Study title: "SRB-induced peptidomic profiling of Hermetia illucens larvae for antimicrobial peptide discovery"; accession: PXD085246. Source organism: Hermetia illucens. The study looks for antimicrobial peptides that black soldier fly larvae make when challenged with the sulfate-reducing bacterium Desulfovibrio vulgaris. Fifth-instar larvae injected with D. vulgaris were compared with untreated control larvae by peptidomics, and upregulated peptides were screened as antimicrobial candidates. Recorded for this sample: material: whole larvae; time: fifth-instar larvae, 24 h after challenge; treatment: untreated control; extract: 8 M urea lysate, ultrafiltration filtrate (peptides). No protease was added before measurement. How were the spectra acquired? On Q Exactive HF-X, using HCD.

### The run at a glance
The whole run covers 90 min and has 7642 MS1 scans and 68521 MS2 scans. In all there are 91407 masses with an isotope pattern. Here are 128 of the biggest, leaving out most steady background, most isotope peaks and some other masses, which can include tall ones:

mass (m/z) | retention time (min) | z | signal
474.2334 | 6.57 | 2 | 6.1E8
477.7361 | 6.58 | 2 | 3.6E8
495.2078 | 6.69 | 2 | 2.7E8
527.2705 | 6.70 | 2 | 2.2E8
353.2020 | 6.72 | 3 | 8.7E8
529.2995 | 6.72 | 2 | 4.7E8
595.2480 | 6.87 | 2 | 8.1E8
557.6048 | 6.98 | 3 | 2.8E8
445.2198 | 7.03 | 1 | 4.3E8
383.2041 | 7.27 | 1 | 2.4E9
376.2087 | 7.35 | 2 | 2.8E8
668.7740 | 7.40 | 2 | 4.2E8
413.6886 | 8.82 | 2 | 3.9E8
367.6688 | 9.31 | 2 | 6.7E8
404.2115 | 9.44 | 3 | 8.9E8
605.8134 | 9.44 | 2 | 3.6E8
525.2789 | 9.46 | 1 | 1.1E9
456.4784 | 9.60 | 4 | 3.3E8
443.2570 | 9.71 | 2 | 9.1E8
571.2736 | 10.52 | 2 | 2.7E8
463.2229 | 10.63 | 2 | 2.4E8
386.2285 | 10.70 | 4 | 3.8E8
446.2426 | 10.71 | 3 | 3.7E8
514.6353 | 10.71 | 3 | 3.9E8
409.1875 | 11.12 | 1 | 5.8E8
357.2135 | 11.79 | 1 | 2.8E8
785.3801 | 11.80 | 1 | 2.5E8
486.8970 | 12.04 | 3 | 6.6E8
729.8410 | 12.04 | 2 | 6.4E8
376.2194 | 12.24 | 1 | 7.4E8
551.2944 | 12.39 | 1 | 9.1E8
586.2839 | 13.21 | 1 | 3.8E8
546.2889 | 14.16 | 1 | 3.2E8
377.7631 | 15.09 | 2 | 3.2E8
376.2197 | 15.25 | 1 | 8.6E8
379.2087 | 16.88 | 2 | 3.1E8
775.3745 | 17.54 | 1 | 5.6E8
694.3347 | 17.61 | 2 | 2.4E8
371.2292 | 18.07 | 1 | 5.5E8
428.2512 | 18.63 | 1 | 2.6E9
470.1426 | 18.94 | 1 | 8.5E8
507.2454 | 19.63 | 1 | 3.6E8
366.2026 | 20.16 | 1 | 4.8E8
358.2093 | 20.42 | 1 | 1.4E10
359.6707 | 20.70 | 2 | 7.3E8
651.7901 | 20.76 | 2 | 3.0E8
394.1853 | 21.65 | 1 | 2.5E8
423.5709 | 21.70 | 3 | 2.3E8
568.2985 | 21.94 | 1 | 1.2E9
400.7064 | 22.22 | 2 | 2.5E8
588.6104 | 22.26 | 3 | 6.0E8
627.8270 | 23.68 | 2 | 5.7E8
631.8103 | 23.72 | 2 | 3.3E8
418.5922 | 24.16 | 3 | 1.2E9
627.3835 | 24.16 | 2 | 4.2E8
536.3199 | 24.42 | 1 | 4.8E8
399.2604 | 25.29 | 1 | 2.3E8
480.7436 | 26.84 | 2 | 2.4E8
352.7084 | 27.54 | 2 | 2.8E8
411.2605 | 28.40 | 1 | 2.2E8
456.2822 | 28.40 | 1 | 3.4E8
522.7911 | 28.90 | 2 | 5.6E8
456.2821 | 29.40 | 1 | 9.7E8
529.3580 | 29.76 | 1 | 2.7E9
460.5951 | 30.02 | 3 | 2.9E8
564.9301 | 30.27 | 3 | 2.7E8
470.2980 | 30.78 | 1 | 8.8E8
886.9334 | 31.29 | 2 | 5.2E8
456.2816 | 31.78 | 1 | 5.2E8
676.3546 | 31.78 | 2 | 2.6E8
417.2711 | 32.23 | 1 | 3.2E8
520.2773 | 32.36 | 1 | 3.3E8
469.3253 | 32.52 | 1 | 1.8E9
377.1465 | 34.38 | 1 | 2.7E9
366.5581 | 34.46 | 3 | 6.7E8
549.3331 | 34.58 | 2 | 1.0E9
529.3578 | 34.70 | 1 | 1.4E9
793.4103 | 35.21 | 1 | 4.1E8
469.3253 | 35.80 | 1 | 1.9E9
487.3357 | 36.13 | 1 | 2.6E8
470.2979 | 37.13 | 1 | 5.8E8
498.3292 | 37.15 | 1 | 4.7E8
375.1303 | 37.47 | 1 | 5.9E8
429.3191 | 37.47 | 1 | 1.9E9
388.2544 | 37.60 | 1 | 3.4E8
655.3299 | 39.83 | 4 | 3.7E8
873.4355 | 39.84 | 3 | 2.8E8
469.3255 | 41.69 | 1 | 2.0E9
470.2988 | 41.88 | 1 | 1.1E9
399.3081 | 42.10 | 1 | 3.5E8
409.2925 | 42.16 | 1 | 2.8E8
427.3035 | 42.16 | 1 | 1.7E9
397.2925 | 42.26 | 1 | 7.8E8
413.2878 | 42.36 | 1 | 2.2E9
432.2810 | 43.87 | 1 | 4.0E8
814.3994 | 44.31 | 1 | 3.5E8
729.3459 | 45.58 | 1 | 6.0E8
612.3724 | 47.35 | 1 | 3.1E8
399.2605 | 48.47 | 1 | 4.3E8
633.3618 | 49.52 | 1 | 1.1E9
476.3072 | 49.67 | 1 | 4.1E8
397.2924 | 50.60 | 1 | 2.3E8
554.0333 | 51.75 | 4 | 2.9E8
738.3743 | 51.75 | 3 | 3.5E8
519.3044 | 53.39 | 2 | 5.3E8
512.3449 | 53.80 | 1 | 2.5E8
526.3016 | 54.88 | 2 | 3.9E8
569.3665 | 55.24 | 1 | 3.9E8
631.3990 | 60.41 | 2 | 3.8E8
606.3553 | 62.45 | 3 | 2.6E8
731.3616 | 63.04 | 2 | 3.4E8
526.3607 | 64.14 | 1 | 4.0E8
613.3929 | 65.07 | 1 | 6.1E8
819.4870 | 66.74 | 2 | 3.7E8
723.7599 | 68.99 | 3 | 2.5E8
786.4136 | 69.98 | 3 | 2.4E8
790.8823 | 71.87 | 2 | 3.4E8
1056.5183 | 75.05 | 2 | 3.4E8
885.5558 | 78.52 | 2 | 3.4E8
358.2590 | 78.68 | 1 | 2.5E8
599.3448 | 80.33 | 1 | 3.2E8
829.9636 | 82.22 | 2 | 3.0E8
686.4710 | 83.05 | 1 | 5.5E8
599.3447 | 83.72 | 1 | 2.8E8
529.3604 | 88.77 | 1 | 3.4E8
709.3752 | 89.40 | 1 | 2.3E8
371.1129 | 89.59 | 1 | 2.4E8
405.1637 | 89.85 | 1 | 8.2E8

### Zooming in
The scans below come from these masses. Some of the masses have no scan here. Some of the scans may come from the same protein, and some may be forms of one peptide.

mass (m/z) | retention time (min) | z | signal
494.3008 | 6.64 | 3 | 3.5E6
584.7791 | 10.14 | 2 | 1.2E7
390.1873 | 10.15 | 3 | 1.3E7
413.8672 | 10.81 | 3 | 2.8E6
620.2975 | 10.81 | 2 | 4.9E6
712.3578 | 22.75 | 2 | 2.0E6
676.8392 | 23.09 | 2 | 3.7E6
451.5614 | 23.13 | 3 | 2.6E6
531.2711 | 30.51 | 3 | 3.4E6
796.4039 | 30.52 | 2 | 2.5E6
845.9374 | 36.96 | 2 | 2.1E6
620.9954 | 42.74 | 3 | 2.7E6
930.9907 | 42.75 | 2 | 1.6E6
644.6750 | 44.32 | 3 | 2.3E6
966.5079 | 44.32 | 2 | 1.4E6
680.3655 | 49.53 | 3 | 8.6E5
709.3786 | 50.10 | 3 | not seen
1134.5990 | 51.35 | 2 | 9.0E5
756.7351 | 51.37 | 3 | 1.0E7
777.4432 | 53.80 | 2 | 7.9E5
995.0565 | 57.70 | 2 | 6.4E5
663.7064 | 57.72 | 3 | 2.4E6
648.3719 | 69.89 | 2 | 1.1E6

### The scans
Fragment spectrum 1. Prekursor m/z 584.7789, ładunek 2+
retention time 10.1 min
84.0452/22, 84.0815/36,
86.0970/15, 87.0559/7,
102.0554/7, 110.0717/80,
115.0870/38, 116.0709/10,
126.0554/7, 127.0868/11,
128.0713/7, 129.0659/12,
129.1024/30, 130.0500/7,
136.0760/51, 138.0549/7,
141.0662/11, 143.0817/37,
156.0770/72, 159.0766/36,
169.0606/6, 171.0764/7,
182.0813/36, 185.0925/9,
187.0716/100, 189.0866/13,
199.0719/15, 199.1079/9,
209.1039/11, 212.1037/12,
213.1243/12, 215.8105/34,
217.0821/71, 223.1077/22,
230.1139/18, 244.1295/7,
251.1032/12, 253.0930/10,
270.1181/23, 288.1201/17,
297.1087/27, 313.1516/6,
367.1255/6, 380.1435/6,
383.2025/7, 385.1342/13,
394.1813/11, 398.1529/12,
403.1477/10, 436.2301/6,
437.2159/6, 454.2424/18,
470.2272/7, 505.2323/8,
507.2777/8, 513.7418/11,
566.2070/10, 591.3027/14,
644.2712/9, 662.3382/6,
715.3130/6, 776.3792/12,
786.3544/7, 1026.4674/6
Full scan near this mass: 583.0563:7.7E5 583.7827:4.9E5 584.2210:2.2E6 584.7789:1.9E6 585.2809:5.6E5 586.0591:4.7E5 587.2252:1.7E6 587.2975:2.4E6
Identified fragments:
156.0770: y1
270.1181: y2
383.2025: y3
454.2424: y4
591.3027: y5
662.3382: y6
776.3792: y7
470.2272: y8 2+
1026.4674: y9
513.7418: y9 2+
143.0817: b2
230.1139: b3
715.3130: b7
786.3544: b8
253.0930: y2-NH3
436.2301: y4-H2O
437.2159: y4-NH3
505.2323: y9-NH3 2+
212.1037: b3-H2O
115.0870: a2
394.1813: internal NAHA
86.0970: immonium L/I
87.0559: immonium N
110.0717: immonium H
136.0760: immonium Y
Top hit: AASYNAHAINH
Match probability: 0.99
Source protein: Uncharacterized protein (HERILL_LOCUS5717, A0A7R8YRC1)

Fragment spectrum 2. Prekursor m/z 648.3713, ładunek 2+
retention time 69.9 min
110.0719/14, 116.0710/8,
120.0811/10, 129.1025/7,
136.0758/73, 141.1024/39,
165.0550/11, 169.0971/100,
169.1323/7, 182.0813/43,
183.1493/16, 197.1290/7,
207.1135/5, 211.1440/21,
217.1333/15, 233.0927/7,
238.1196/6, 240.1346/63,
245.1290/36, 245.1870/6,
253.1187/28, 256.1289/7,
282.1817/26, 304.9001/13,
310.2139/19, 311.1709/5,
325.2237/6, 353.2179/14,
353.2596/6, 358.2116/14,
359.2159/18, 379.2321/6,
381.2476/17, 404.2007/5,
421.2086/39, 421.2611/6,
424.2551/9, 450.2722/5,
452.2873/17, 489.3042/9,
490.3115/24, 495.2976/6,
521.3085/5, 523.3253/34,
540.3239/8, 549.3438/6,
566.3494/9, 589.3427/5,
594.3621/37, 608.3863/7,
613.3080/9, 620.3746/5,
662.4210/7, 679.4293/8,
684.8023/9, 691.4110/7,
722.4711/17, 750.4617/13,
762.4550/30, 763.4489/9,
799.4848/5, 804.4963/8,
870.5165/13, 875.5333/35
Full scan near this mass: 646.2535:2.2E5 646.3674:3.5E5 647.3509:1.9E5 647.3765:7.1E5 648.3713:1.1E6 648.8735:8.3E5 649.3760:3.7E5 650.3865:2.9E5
Identified fragments:
182.0813: y1
253.1187: y2
421.2086: y4
169.0971: b2
282.1817: b3
381.2476: b4
452.2873: b5
523.3253: b6
594.3621: b7
691.4110: b8
762.4550: b9
875.5333: b10
141.1024: a2
183.1493: internal PL-CO
211.1440: internal PL
240.1346: internal AAP
310.2139: internal PLV
311.1709: internal AAAP
353.2179: internal APAL
379.2321: internal PALP
450.2722: internal PALPA
521.3085: internal PALPAA
136.0758: immonium Y
Top hit: APLVAAAPALPAAY
Match probability: 0.99
Source protein: Uncharacterized protein (HERILL_LOCUS5717, A0A7R8YRC1)

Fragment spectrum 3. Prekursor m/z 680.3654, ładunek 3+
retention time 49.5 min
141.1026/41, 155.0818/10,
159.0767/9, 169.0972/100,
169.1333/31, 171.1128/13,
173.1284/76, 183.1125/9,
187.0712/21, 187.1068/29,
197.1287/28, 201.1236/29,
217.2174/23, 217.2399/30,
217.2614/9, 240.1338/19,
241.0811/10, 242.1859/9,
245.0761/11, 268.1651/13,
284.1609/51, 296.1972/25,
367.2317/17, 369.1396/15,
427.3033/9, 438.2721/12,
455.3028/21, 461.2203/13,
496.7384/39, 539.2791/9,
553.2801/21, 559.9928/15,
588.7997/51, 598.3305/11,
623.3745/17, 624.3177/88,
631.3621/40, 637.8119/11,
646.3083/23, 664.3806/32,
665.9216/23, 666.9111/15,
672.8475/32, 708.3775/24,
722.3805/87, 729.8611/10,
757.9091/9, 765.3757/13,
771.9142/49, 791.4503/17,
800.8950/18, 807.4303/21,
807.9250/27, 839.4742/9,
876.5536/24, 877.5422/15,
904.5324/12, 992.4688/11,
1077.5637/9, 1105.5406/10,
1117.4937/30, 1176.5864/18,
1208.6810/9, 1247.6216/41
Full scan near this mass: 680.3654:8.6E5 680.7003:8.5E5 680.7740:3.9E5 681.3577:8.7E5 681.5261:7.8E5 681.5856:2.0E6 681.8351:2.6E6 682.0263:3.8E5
Identified fragments:
187.1068: y2
284.1609: y3
461.2203: b8 2+
992.4688: b9
496.7384: b9 2+
553.2801: b10 2+
1176.5864: b11
588.7997: b11 2+
1247.6216: b12
624.3177: b12 2+
672.8475: b13 2+
722.3805: b14 2+
771.9142: b15 2+
807.4303: b16 2+
169.0972: y2-H2O
240.1338: internal AAP
268.1651: internal APV
296.1972: internal PVV
367.2317: internal APVV
438.2721: internal PVVAA
807.9250: b16 2+ M+1
Top hit: YNAHAINHAIAAPVVAAAPAP
Match probability: 0.99
Source protein: Uncharacterized protein (HERILL_LOCUS5717, A0A7R8YRC1)

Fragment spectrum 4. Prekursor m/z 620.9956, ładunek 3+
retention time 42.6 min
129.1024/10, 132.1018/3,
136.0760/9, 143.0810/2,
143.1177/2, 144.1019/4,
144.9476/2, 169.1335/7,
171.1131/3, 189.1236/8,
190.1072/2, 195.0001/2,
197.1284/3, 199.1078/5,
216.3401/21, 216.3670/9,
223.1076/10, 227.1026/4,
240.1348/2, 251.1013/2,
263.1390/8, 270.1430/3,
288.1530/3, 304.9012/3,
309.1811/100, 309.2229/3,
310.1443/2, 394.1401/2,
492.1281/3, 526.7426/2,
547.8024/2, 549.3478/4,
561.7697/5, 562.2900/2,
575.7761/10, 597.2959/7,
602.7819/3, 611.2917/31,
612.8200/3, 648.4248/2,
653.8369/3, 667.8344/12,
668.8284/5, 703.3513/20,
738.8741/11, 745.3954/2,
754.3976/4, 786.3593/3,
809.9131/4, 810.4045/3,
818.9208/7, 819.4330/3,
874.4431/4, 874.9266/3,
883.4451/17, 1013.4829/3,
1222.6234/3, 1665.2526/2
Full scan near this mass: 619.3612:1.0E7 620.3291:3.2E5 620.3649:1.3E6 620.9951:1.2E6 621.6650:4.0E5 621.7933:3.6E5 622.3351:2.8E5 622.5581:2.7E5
Identified fragments:
189.1236: y2
143.0810: b2
786.3593: b8
1013.4829: b10
575.7761: b11 2+
611.2917: b12 2+
667.8344: b13 2+
703.3513: b14 2+
738.8741: b15 2+
171.1131: y2-H2O
602.7819: b12-NH3 2+
240.1348: internal AAP
136.0760: immonium Y
Top hit: AASYNAHAINHAIAAPVVA
Match probability: 0.99
Source protein: Uncharacterized protein (HERILL_LOCUS5717, A0A7R8YRC1)

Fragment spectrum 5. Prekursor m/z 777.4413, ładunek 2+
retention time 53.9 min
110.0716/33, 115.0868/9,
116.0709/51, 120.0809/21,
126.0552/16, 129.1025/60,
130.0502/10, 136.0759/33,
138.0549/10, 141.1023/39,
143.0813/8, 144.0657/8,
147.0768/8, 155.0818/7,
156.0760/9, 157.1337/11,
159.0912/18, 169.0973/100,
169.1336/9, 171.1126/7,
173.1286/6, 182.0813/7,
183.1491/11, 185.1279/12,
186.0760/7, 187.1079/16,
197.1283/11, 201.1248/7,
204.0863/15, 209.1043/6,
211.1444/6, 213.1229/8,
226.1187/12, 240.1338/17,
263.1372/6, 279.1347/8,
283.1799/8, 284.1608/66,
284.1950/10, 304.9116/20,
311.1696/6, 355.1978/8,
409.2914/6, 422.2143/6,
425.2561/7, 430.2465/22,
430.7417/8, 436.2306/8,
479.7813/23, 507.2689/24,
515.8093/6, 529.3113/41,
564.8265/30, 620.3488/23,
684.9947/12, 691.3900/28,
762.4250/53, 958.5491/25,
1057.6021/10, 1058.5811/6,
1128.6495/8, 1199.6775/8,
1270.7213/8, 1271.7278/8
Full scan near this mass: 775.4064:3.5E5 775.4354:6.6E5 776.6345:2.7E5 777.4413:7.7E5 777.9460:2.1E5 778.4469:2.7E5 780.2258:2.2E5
Relative to scan 3, this peptide measures about 485.21 Da lighter. Recurring here: that scan's y2 and y3. Moved by the same mass, divided by the ion's charge: that scan's b9 to 507.2689 (b5 here), b11 to 691.3900 (b7 here), b12 to 762.4250 (b8 here), b13 2+ to 430.2465 (b9 2+ here), b14 2+ to 479.7813 (b10 2+ here).
Identified fragments:
116.0709: y1
187.1079: y2
284.1608: y3
355.1978: y4
185.1279: b2
436.2306: b4
507.2689: b5
620.3488: b6
691.3900: b7
762.4250: b8
430.2465: b9 2+
958.5491: b10
479.7813: b10 2+
1057.6021: b11
529.3113: b11 2+
1128.6495: b12
564.8265: b12 2+
1199.6775: b13
1270.7213: b14
169.0973: y2-H2O
157.1337: a2
115.0868: internal AA-CO
143.0813: internal AA
169.1336: internal PV-CO
171.1126: internal VA
197.1283: internal PV
209.1043: internal HA
240.1338: internal AAP
311.1696: internal AAAP
110.0716: immonium H
1271.7278: b14 M+1
Top hit: AINHAIAAPVVAAAPAP
Match probability: 0.99
Source protein: Uncharacterized protein (HERILL_LOCUS5717, A0A7R8YRC1)

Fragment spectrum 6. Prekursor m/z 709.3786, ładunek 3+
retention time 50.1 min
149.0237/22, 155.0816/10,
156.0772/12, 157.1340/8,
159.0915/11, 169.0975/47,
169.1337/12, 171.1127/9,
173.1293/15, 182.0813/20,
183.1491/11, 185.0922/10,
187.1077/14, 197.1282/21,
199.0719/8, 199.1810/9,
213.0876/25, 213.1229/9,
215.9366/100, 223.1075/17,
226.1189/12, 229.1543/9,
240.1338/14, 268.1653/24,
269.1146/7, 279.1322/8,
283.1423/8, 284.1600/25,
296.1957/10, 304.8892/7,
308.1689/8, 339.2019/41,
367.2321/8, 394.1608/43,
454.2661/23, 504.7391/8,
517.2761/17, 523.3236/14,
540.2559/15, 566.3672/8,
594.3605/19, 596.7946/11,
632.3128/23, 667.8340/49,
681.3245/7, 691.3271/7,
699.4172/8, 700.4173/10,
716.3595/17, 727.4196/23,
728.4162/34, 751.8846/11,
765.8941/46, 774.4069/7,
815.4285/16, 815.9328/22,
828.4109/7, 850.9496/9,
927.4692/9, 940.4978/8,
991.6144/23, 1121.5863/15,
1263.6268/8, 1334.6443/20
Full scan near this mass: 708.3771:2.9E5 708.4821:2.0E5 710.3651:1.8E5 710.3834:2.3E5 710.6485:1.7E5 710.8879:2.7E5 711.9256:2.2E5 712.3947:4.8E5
Against scan 3, the neutral mass is about 87.04 Da heavier. The peaks in common include that scan's y2 and y3. Shifted by that mass, divided by the ion's charge: that scan's b8 2+ to 504.7391 (b9 2+ here), b9 2+ to 540.2559 (b10 2+ here), b10 2+ to 596.7946 (b11 2+ here), b11 to 1263.6268 (b12 here), b11 2+ to 632.3128 (b12 2+ here).
Identified fragments:
187.1077: y2
284.1600: y3
504.7391: b9 2+
540.2559: b10 2+
596.7946: b11 2+
1263.6268: b12
632.3128: b12 2+
1334.6443: b13
667.8340: b13 2+
716.3595: b14 2+
765.8941: b15 2+
815.4285: b16 2+
850.9496: b17 2+
169.0975: y2-H2O
223.1075: a2
240.1338: internal AAP
268.1653: internal APV
296.1957: internal PVV
339.2019: internal AAPV
367.2321: internal APVV
815.9328: b16 2+ M+1
Top hit: SYNAHAINHAIAAPVVAAAPAP
Match probability: 0.99
Source protein: Uncharacterized protein (HERILL_LOCUS5717, A0A7R8YRC1)

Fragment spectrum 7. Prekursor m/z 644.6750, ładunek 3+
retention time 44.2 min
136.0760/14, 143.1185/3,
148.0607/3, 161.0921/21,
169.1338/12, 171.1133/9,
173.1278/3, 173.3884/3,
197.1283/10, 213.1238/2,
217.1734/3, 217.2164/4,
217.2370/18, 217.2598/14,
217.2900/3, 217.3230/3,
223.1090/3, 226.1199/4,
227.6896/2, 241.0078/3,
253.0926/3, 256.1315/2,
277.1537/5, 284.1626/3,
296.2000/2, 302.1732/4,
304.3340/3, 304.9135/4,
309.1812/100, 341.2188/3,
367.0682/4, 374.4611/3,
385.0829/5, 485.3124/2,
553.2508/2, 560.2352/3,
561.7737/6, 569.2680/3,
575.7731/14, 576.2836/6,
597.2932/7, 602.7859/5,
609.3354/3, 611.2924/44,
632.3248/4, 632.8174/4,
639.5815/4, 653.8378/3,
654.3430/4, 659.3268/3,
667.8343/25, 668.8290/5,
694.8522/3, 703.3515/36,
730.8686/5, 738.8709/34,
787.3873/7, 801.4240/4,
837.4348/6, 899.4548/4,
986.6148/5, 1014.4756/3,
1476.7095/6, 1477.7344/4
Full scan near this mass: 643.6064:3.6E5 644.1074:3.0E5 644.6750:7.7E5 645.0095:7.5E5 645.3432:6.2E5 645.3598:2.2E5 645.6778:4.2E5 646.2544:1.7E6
Relative to scan 4, this peptide measures about 71.04 Da heavier. The peaks in common include scan 4's b11 2+, b12 2+, b13 2+, b14 2+ and b15 2+.
Identified fragments:
161.0921: y2
575.7731: b11 2+
611.2924: b12 2+
667.8343: b13 2+
703.3515: b14 2+
738.8709: b15 2+
341.2188: y4-H2O
659.3268: b13-NH3 2+
143.1185: internal VA-CO
169.1338: internal PV-CO
171.1133: internal VA
197.1283: internal PV
136.0760: immonium Y
Top hit: AASYNAHAINHAIAAPVVAA
Match probability: 0.90
Source protein: Uncharacterized protein (HERILL_LOCUS5717, A0A7R8YRC1)

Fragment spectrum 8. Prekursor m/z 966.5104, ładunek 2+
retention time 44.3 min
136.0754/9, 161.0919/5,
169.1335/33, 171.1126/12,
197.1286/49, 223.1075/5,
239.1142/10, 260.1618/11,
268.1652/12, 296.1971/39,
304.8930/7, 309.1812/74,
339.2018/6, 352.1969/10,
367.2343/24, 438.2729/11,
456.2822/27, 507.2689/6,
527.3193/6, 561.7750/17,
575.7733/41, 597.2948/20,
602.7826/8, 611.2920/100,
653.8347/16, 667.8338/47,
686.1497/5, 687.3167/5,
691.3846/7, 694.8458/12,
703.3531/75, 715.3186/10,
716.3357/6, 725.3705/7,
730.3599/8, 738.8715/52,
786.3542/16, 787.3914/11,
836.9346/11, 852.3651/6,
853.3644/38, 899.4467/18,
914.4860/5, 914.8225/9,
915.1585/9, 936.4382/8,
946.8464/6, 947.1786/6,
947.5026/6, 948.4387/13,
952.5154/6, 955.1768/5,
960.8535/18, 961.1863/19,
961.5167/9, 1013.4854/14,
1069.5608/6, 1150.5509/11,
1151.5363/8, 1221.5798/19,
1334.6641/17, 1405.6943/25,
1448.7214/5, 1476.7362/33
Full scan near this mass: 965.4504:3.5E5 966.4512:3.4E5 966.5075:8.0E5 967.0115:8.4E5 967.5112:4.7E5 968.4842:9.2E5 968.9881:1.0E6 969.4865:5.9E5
Same neutral mass as scan 7, in a different charge state and at about the same time. Shared peaks include that scan's b11 2+, b12 2+, b13 2+, b14 2+, b15 2+ and y2.
Identified fragments:
161.0919: y2
260.1618: y3
456.2822: y5
527.3193: y6
715.3186: b7
786.3542: b8
899.4467: b9
1013.4854: b10
1150.5509: b11
575.7733: b11 2+
1221.5798: b12
611.2920: b12 2+
1334.6641: b13
667.8338: b13 2+
1405.6943: b14
703.3531: b14 2+
1476.7362: b15
738.8715: b15 2+
787.3914: b16 2+
836.9346: b17 2+
602.7826: b12-NH3 2+
694.8458: b14-NH3 2+
730.3599: b15-NH3 2+
169.1335: internal PV-CO
171.1126: internal VA
197.1286: internal PV
268.1652: internal APV
296.1971: internal PVV
339.2018: internal AAPV
367.2343: internal APVV
136.0754: immonium Y
Top hit: AASYNAHAINHAIAAPVVAA
Match probability: 0.99
Source protein: Uncharacterized protein (HERILL_LOCUS5717, A0A7R8YRC1)

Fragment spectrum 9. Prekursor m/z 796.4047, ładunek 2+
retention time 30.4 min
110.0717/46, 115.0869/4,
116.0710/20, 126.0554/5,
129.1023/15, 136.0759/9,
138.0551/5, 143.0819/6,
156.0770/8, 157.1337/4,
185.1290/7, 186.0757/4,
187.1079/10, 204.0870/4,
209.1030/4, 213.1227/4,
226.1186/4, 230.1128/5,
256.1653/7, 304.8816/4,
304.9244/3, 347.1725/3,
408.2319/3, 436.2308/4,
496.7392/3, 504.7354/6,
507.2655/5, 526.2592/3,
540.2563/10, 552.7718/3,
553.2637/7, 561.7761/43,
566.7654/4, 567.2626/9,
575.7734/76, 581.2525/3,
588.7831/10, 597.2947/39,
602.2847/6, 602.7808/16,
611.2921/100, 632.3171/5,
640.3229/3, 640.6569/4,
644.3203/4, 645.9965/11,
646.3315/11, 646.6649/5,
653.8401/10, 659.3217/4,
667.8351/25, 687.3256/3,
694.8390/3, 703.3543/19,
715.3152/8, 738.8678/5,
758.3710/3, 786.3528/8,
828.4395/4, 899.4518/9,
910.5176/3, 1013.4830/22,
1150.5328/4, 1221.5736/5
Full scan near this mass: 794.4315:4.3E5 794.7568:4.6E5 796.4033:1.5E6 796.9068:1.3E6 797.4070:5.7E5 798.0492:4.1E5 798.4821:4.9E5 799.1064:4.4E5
Against scan 4, this peptide measures about 269.17 Da lighter. Shared peaks include that scan's b2, b8, b10, b11 2+, b12 2+, b13 2+, b14 2+ and b15 2+.
Identified fragments:
116.0710: y1
187.1079: y2
143.0819: b2
230.1128: b3
715.3152: b7
786.3528: b8
1013.4830: b10
1150.5328: b11
575.7734: b11 2+
1221.5736: b12
611.2921: b12 2+
667.8351: b13 2+
703.3543: b14 2+
738.8678: b15 2+
566.7654: b11-H2O 2+
567.2626: b11-NH3 2+
602.2847: b12-H2O 2+
602.7808: b12-NH3 2+
659.3217: b13-NH3 2+
694.8390: b14-NH3 2+
115.0869: a2
687.3256: a7
157.1337: internal AI-CO
185.1290: internal AI
209.1030: internal AH
256.1653: internal AIA
436.2308: internal HAIN
110.0717: immonium H
136.0759: immonium Y
Top hit: AASYNAHAINHAIAAP
Match probability: 0.99
Source protein: Uncharacterized protein (HERILL_LOCUS5717, A0A7R8YRC1)

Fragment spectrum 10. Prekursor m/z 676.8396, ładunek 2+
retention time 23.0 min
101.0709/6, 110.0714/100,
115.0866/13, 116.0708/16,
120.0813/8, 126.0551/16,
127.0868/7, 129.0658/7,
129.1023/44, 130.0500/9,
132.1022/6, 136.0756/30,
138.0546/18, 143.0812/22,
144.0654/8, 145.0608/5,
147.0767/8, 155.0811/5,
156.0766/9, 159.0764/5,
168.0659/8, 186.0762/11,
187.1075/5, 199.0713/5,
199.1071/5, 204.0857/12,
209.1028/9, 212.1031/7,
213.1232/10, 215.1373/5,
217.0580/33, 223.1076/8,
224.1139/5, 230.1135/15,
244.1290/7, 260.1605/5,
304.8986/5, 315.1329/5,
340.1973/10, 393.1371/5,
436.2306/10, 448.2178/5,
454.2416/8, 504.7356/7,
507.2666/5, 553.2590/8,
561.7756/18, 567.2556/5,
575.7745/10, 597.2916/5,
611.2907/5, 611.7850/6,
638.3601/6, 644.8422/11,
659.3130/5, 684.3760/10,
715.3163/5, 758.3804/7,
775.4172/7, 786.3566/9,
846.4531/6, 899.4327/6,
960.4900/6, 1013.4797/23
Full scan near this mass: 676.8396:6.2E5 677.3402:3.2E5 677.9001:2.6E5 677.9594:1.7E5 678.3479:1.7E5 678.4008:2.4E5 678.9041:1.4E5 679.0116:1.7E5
Against scan 1, the neutral mass is about 184.12 Da heavier. Shared peaks include that scan's b2, b3, b7 and b8. Shifted by that mass: scan 1's y1 to 340.1973 (y3 here), y2 to 454.2416 (y4 here), y4 to 638.3601 (y6 here), y5 to 775.4172 (y7 here), y6 to 846.4531 (y8 here).
Identified fragments:
132.1022: y1
340.1973: y3
454.2416: y4
638.3601: y6
775.4172: y7
846.4531: y8
960.4900: y9
143.0812: b2
230.1135: b3
715.3163: b7
786.3566: b8
899.4327: b9
1013.4797: b10
575.7745: b11 2+
611.2907: b12 2+
436.2306: y4-H2O
758.3804: y7-NH3
597.2916: y11-NH3 2+
212.1031: b3-H2O
567.2556: b11-NH3 2+
115.0866: a2
159.0764: internal AS
209.1028: internal AH
110.0714: immonium H
136.0756: immonium Y
Top hit: AASYNAHAINHAI
Match probability: 0.99
Source protein: Uncharacterized protein (HERILL_LOCUS5717, A0A7R8YRC1)

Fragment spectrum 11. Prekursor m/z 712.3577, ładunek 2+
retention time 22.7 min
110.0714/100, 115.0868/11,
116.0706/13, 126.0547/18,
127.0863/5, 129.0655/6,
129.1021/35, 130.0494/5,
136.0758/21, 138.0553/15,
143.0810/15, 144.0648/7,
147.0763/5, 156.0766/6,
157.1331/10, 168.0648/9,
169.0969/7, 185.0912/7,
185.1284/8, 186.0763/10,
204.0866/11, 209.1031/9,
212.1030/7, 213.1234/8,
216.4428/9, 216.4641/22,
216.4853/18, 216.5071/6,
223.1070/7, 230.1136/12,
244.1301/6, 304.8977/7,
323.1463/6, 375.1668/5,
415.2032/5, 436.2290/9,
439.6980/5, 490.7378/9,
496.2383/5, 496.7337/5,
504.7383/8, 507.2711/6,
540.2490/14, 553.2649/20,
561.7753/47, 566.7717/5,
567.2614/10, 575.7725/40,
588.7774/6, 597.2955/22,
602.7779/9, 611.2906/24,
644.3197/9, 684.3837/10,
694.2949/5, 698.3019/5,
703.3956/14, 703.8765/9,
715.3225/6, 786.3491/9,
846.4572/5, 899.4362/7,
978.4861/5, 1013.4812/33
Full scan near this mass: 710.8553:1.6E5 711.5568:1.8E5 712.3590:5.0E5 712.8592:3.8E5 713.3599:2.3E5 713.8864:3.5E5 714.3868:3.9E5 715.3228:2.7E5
Relative to scan 10, this peptide measures about 71.04 Da heavier. Shared peaks include that scan's b2, b3, b7, b8, b9, b10, b11 2+ and b12 2+. Moved by the same mass: scan 10's y7 to 846.4572 (y8 here).
Identified fragments:
846.4572: y8
143.0810: b2
230.1136: b3
715.3225: b7
786.3491: b8
899.4362: b9
1013.4812: b10
575.7725: b11 2+
611.2906: b12 2+
185.1284: y2-H2O
212.1030: b3-H2O
375.1668: b4-H2O
566.7717: b11-H2O 2+
567.2614: b11-NH3 2+
602.7779: b12-NH3 2+
115.0868: a2
323.1463: internal NAH
436.2290: internal HAIN
110.0714: immonium H
136.0758: immonium Y
Top hit: AASYNAHAINHAIA
Match probability: 0.99
Source protein: Uncharacterized protein (HERILL_LOCUS5717, A0A7R8YRC1)

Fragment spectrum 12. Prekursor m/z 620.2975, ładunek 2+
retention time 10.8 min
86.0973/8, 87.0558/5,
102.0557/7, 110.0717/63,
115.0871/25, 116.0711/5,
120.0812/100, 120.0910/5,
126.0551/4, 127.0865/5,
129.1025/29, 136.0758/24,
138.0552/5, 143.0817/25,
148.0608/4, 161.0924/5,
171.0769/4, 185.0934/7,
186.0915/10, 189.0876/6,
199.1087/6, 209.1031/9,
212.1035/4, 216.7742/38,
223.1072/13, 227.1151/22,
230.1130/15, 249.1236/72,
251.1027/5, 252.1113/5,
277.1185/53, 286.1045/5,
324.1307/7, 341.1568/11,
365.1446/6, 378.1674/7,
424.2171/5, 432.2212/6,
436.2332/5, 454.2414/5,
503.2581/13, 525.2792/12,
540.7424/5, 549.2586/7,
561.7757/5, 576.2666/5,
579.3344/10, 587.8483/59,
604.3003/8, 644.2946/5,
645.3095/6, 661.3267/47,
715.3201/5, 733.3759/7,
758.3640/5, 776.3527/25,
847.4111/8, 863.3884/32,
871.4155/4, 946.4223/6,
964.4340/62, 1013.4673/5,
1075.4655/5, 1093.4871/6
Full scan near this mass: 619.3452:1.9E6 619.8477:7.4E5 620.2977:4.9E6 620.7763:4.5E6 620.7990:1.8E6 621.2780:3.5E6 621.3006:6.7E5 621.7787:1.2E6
Against scan 1, the neutral mass is about 71.04 Da heavier. The peaks in common include that scan's b2, b3 and b7. Shifted by that mass: that scan's y1 to 227.1151 (y2 here), y2 to 341.1568 (y3 here), y3 to 454.2414 (y4 here), y4 to 525.2792 (y5 here), y6 to 733.3759 (y7 here).
Identified fragments:
227.1151: y2
341.1568: y3
454.2414: y4
525.2792: y5
733.3759: y7
847.4111: y8
424.2171: y8 2+
549.2586: y10 2+
143.0817: b2
230.1130: b3
715.3201: b7
1013.4673: b10
209.1031: y2-H2O
324.1307: y3-NH3
436.2332: y4-H2O
645.3095: y6-NH3
540.7424: y10-NH3 2+
576.2666: y11-NH3 2+
212.1035: b3-H2O
115.0871: a2
365.1446: internal SYN
86.0973: immonium L/I
87.0558: immonium N
110.0717: immonium H
136.0758: immonium Y
Top hit: AASYNAHAINHA
Match probability: 0.99
Source protein: Uncharacterized protein (HERILL_LOCUS5717, A0A7R8YRC1)

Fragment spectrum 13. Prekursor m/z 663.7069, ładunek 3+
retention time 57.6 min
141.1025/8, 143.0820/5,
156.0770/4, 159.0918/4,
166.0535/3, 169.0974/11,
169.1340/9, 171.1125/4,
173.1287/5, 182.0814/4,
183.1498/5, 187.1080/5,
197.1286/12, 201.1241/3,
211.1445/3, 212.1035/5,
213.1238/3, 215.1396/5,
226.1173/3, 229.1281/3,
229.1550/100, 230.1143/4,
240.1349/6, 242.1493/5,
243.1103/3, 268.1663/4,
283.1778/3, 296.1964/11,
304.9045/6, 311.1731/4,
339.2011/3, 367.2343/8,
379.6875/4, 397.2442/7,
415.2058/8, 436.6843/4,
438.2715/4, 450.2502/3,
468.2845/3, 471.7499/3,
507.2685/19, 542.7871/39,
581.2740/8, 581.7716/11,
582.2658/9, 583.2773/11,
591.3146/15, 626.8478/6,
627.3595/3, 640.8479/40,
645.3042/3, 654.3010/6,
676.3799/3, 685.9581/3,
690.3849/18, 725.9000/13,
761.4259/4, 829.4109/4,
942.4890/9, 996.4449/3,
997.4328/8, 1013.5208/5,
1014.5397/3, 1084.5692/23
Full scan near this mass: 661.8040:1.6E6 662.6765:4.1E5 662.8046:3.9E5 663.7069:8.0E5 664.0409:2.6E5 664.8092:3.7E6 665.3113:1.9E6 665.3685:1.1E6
Identified fragments:
229.1550: y2
397.2442: y4
468.2845: y5
507.2685: b5
379.6875: b7 2+
829.4109: b8
415.2058: b8 2+
942.4890: b9
471.7499: b9 2+
1013.5208: b10
1084.5692: b11
542.7871: b11 2+
591.3146: b12 2+
640.8479: b13 2+
690.3849: b14 2+
725.9000: b15 2+
761.4259: b16 2+
211.1445: y2-H2O
141.1025: internal AP-CO
143.0820: internal AA
169.0974: internal AP
169.1340: internal PV-CO
171.1125: internal VA
197.1286: internal PV
240.1349: internal AAP
242.1493: internal VAA
268.1663: internal APV
296.1964: internal PVV
311.1731: internal AAAP
339.2011: internal AAPV
367.2343: internal APVV
438.2715: internal PVVAA
Top hit: NAHAINHAIAAPVVAAAPAPL
Match probability: 0.99
Source protein: Uncharacterized protein (HERILL_LOCUS5717, A0A7R8YRC1)

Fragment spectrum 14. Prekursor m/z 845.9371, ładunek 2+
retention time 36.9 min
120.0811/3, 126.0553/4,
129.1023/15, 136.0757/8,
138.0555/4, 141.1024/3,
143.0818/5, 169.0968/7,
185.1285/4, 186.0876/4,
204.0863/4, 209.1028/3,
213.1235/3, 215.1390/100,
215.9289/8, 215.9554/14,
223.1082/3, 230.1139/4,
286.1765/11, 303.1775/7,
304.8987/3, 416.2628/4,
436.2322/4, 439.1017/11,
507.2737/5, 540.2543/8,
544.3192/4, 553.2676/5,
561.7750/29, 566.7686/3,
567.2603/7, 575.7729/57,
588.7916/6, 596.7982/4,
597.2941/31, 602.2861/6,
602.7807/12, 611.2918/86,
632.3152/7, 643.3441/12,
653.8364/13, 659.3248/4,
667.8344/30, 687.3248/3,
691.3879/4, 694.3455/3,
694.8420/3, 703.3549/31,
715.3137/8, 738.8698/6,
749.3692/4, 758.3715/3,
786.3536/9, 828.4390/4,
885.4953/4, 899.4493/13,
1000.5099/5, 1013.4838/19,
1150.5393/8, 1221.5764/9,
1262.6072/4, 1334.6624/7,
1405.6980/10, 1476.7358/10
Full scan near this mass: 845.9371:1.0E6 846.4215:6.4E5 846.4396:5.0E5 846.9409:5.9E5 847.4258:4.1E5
Against scan 9, this peptide measures about 99.06 Da heavier. Shared peaks include that scan's b10, b11, b11 2+, b12, b12 2+, b13 2+, b14 2+ and b15 2+. Shifted by that mass: scan 9's y1 to 215.1390 (y2 here), y2 to 286.1765 (y3 here).
Identified fragments:
215.1390: y2
286.1765: y3
143.0818: b2
230.1139: b3
715.3137: b7
786.3536: b8
1013.4838: b10
1150.5393: b11
575.7729: b11 2+
1221.5764: b12
611.2918: b12 2+
1334.6624: b13
667.8344: b13 2+
1405.6980: b14
703.3549: b14 2+
1476.7358: b15
738.8698: b15 2+
566.7686: b11-H2O 2+
567.2603: b11-NH3 2+
602.2861: b12-H2O 2+
602.7807: b12-NH3 2+
659.3248: b13-NH3 2+
694.3455: b14-H2O 2+
694.8420: b14-NH3 2+
687.3248: a7
141.1024: internal AP-CO
169.0968: internal AP
185.1285: internal AI
186.0876: internal NA
209.1028: internal AH
436.2322: internal HAIN
136.0757: immonium Y
Top hit: AASYNAHAINHAIAAPV
Match probability: 0.99
Source protein: Uncharacterized protein (HERILL_LOCUS5717, A0A7R8YRC1)

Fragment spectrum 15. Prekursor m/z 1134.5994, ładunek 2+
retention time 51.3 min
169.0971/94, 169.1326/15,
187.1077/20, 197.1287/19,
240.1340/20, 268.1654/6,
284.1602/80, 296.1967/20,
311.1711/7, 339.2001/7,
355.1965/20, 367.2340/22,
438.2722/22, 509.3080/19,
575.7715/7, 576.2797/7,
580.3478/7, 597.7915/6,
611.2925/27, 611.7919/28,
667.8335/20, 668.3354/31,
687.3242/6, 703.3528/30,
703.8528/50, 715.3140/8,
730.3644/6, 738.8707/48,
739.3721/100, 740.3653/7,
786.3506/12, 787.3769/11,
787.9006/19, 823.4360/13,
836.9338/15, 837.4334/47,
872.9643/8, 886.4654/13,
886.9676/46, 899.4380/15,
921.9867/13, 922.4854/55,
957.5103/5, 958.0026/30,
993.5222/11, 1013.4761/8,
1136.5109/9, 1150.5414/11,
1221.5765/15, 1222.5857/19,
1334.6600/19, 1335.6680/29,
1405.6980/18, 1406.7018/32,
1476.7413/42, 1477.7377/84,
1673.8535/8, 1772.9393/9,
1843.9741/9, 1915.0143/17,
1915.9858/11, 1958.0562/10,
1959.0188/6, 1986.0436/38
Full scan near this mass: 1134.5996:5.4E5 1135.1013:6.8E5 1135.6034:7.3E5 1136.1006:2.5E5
Against scan 6, the neutral mass is about 142.07 Da heavier. Recurring here: scan 6's y2 and y3. Moved by the same mass, divided by the ion's charge: that scan's b10 2+ to 611.2925 (b12 2+ here), b11 2+ to 667.8335 (b13 2+ here), b12 to 1405.6980 (b14 here), b12 2+ to 703.3528 (b14 2+ here), b13 to 1476.7413 (b15 here).
Identified fragments:
187.1077: y2
284.1602: y3
355.1965: y4
715.3140: b7
786.3506: b8
899.4380: b9
1013.4761: b10
1150.5414: b11
1221.5765: b12
611.2925: b12 2+
1334.6600: b13
667.8335: b13 2+
1405.6980: b14
703.3528: b14 2+
1476.7413: b15
738.8707: b15 2+
836.9338: b17 2+
886.4654: b18 2+
921.9867: b19 2+
957.5103: b20 2+
169.0971: y2-H2O
730.3644: b15-NH3 2+
687.3242: a7
240.1340: internal AAP
268.1654: internal APV
296.1967: internal PVV
311.1711: internal AAAP
339.2001: internal AAPV
367.2340: internal APVV
438.2722: internal PVVAA
509.3080: internal PVVAAA
611.7919: b12 2+ M+1
668.3354: b13 2+ M+1
703.8528: b14 2+ M+1
1222.5857: b12 M+1
1335.6680: b13 M+1
Top hit: AASYNAHAINHAIAAPVVAAAPAP
Match probability: 0.99
Source protein: Uncharacterized protein (HERILL_LOCUS5717, A0A7R8YRC1)

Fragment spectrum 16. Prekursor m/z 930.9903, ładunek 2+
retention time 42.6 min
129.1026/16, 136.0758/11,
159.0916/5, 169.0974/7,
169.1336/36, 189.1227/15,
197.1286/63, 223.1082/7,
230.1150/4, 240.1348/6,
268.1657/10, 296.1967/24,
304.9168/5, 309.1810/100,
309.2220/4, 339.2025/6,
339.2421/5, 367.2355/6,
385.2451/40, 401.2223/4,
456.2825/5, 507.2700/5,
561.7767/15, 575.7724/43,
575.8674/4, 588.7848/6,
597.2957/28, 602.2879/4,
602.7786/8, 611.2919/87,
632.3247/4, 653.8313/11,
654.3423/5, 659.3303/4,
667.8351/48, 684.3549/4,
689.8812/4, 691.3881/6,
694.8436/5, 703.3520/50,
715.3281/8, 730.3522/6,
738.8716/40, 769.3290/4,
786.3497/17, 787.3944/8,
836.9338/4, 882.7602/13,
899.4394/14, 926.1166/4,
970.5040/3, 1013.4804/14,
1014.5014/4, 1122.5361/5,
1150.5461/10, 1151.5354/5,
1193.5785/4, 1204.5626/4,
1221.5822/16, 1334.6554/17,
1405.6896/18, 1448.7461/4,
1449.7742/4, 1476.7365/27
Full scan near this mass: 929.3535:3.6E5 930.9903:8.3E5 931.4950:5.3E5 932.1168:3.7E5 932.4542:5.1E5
Same neutral mass as scan 4, at another charge and at about the same time. Recurring here: that scan's b8, b10, b11 2+, b12 2+, b13 2+, b14 2+, b15 2+ and y2.
Identified fragments:
189.1227: y2
385.2451: y4
456.2825: y5
230.1150: b3
786.3497: b8
899.4394: b9
1013.4804: b10
1150.5461: b11
575.7724: b11 2+
1221.5822: b12
611.2919: b12 2+
1334.6554: b13
667.8351: b13 2+
1405.6896: b14
703.3520: b14 2+
1476.7365: b15
738.8716: b15 2+
787.3944: b16 2+
836.9338: b17 2+
367.2355: y4-H2O
769.3290: b8-NH3
1204.5626: b12-NH3
602.2879: b12-H2O 2+
602.7786: b12-NH3 2+
659.3303: b13-NH3 2+
694.8436: b14-NH3 2+
730.3522: b15-NH3 2+
1193.5785: a12
1448.7461: a15
169.0974: internal AP
169.1336: internal PV-CO
197.1286: internal PV
240.1348: internal AAP
268.1657: internal APV
296.1967: internal PVV
339.2025: internal AAPV
136.0758: immonium Y
Top hit: AASYNAHAINHAIAAPVVA
Match probability: 0.99
Source protein: Uncharacterized protein (HERILL_LOCUS5717, A0A7R8YRC1)

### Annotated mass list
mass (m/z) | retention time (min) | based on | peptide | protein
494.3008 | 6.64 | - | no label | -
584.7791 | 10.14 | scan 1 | AASYNAHAINH | Uncharacterized protein (A0A7R8YRC1)
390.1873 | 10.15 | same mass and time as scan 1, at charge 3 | AASYNAHAINH | Uncharacterized protein (A0A7R8YRC1)
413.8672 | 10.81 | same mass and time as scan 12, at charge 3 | AASYNAHAINHA | Uncharacterized protein (A0A7R8YRC1)
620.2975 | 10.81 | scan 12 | AASYNAHAINHA | Uncharacterized protein (A0A7R8YRC1)
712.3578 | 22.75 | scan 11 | AASYNAHAINHAIA | Uncharacterized protein (A0A7R8YRC1)
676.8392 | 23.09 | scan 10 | AASYNAHAINHAI | Uncharacterized protein (A0A7R8YRC1)
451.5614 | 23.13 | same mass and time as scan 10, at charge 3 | AASYNAHAINHAI | Uncharacterized protein (A0A7R8YRC1)
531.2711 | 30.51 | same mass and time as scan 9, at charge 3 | AASYNAHAINHAIAAP | Uncharacterized protein (A0A7R8YRC1)
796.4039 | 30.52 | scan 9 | AASYNAHAINHAIAAP | Uncharacterized protein (A0A7R8YRC1)
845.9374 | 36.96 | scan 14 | AASYNAHAINHAIAAPV | Uncharacterized protein (A0A7R8YRC1)
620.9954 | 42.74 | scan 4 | AASYNAHAINHAIAAPVVA | Uncharacterized protein (A0A7R8YRC1)
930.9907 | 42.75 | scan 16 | AASYNAHAINHAIAAPVVA | Uncharacterized protein (A0A7R8YRC1)
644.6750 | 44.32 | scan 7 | AASYNAHAINHAIAAPVVAA | Uncharacterized protein (A0A7R8YRC1)
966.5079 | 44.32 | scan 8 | AASYNAHAINHAIAAPVVAA | Uncharacterized protein (A0A7R8YRC1)
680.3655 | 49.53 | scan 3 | YNAHAINHAIAAPVVAAAPAP | Uncharacterized protein (A0A7R8YRC1)
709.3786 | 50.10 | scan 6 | SYNAHAINHAIAAPVVAAAPAP | Uncharacterized protein (A0A7R8YRC1)
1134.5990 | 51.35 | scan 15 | AASYNAHAINHAIAAPVVAAAPAP | Uncharacterized protein (A0A7R8YRC1)
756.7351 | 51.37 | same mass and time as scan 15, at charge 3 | AASYNAHAINHAIAAPVVAAAPAP | Uncharacterized protein (A0A7R8YRC1)
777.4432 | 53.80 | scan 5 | AINHAIAAPVVAAAPAP | Uncharacterized protein (A0A7R8YRC1)
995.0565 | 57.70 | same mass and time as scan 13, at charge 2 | NAHAINHAIAAPVVAAAPAPL | Uncharacterized protein (A0A7R8YRC1)
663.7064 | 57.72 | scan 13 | NAHAINHAIAAPVVAAAPAPL | Uncharacterized protein (A0A7R8YRC1)
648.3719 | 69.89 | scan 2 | APLVAAAPALPAAY | Uncharacterized protein (A0A7R8YRC1)

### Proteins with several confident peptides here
- Scans 1, 2, 3, 4, 5, 6, 7, 8, 9, 10, 11, 12, 13, 14, 15 and 16: 14 peptides of Uncharacterized protein (HERILL_LOCUS5717, A0A7R8YRC1). These scans cover residues 26-61 of its 89 residues.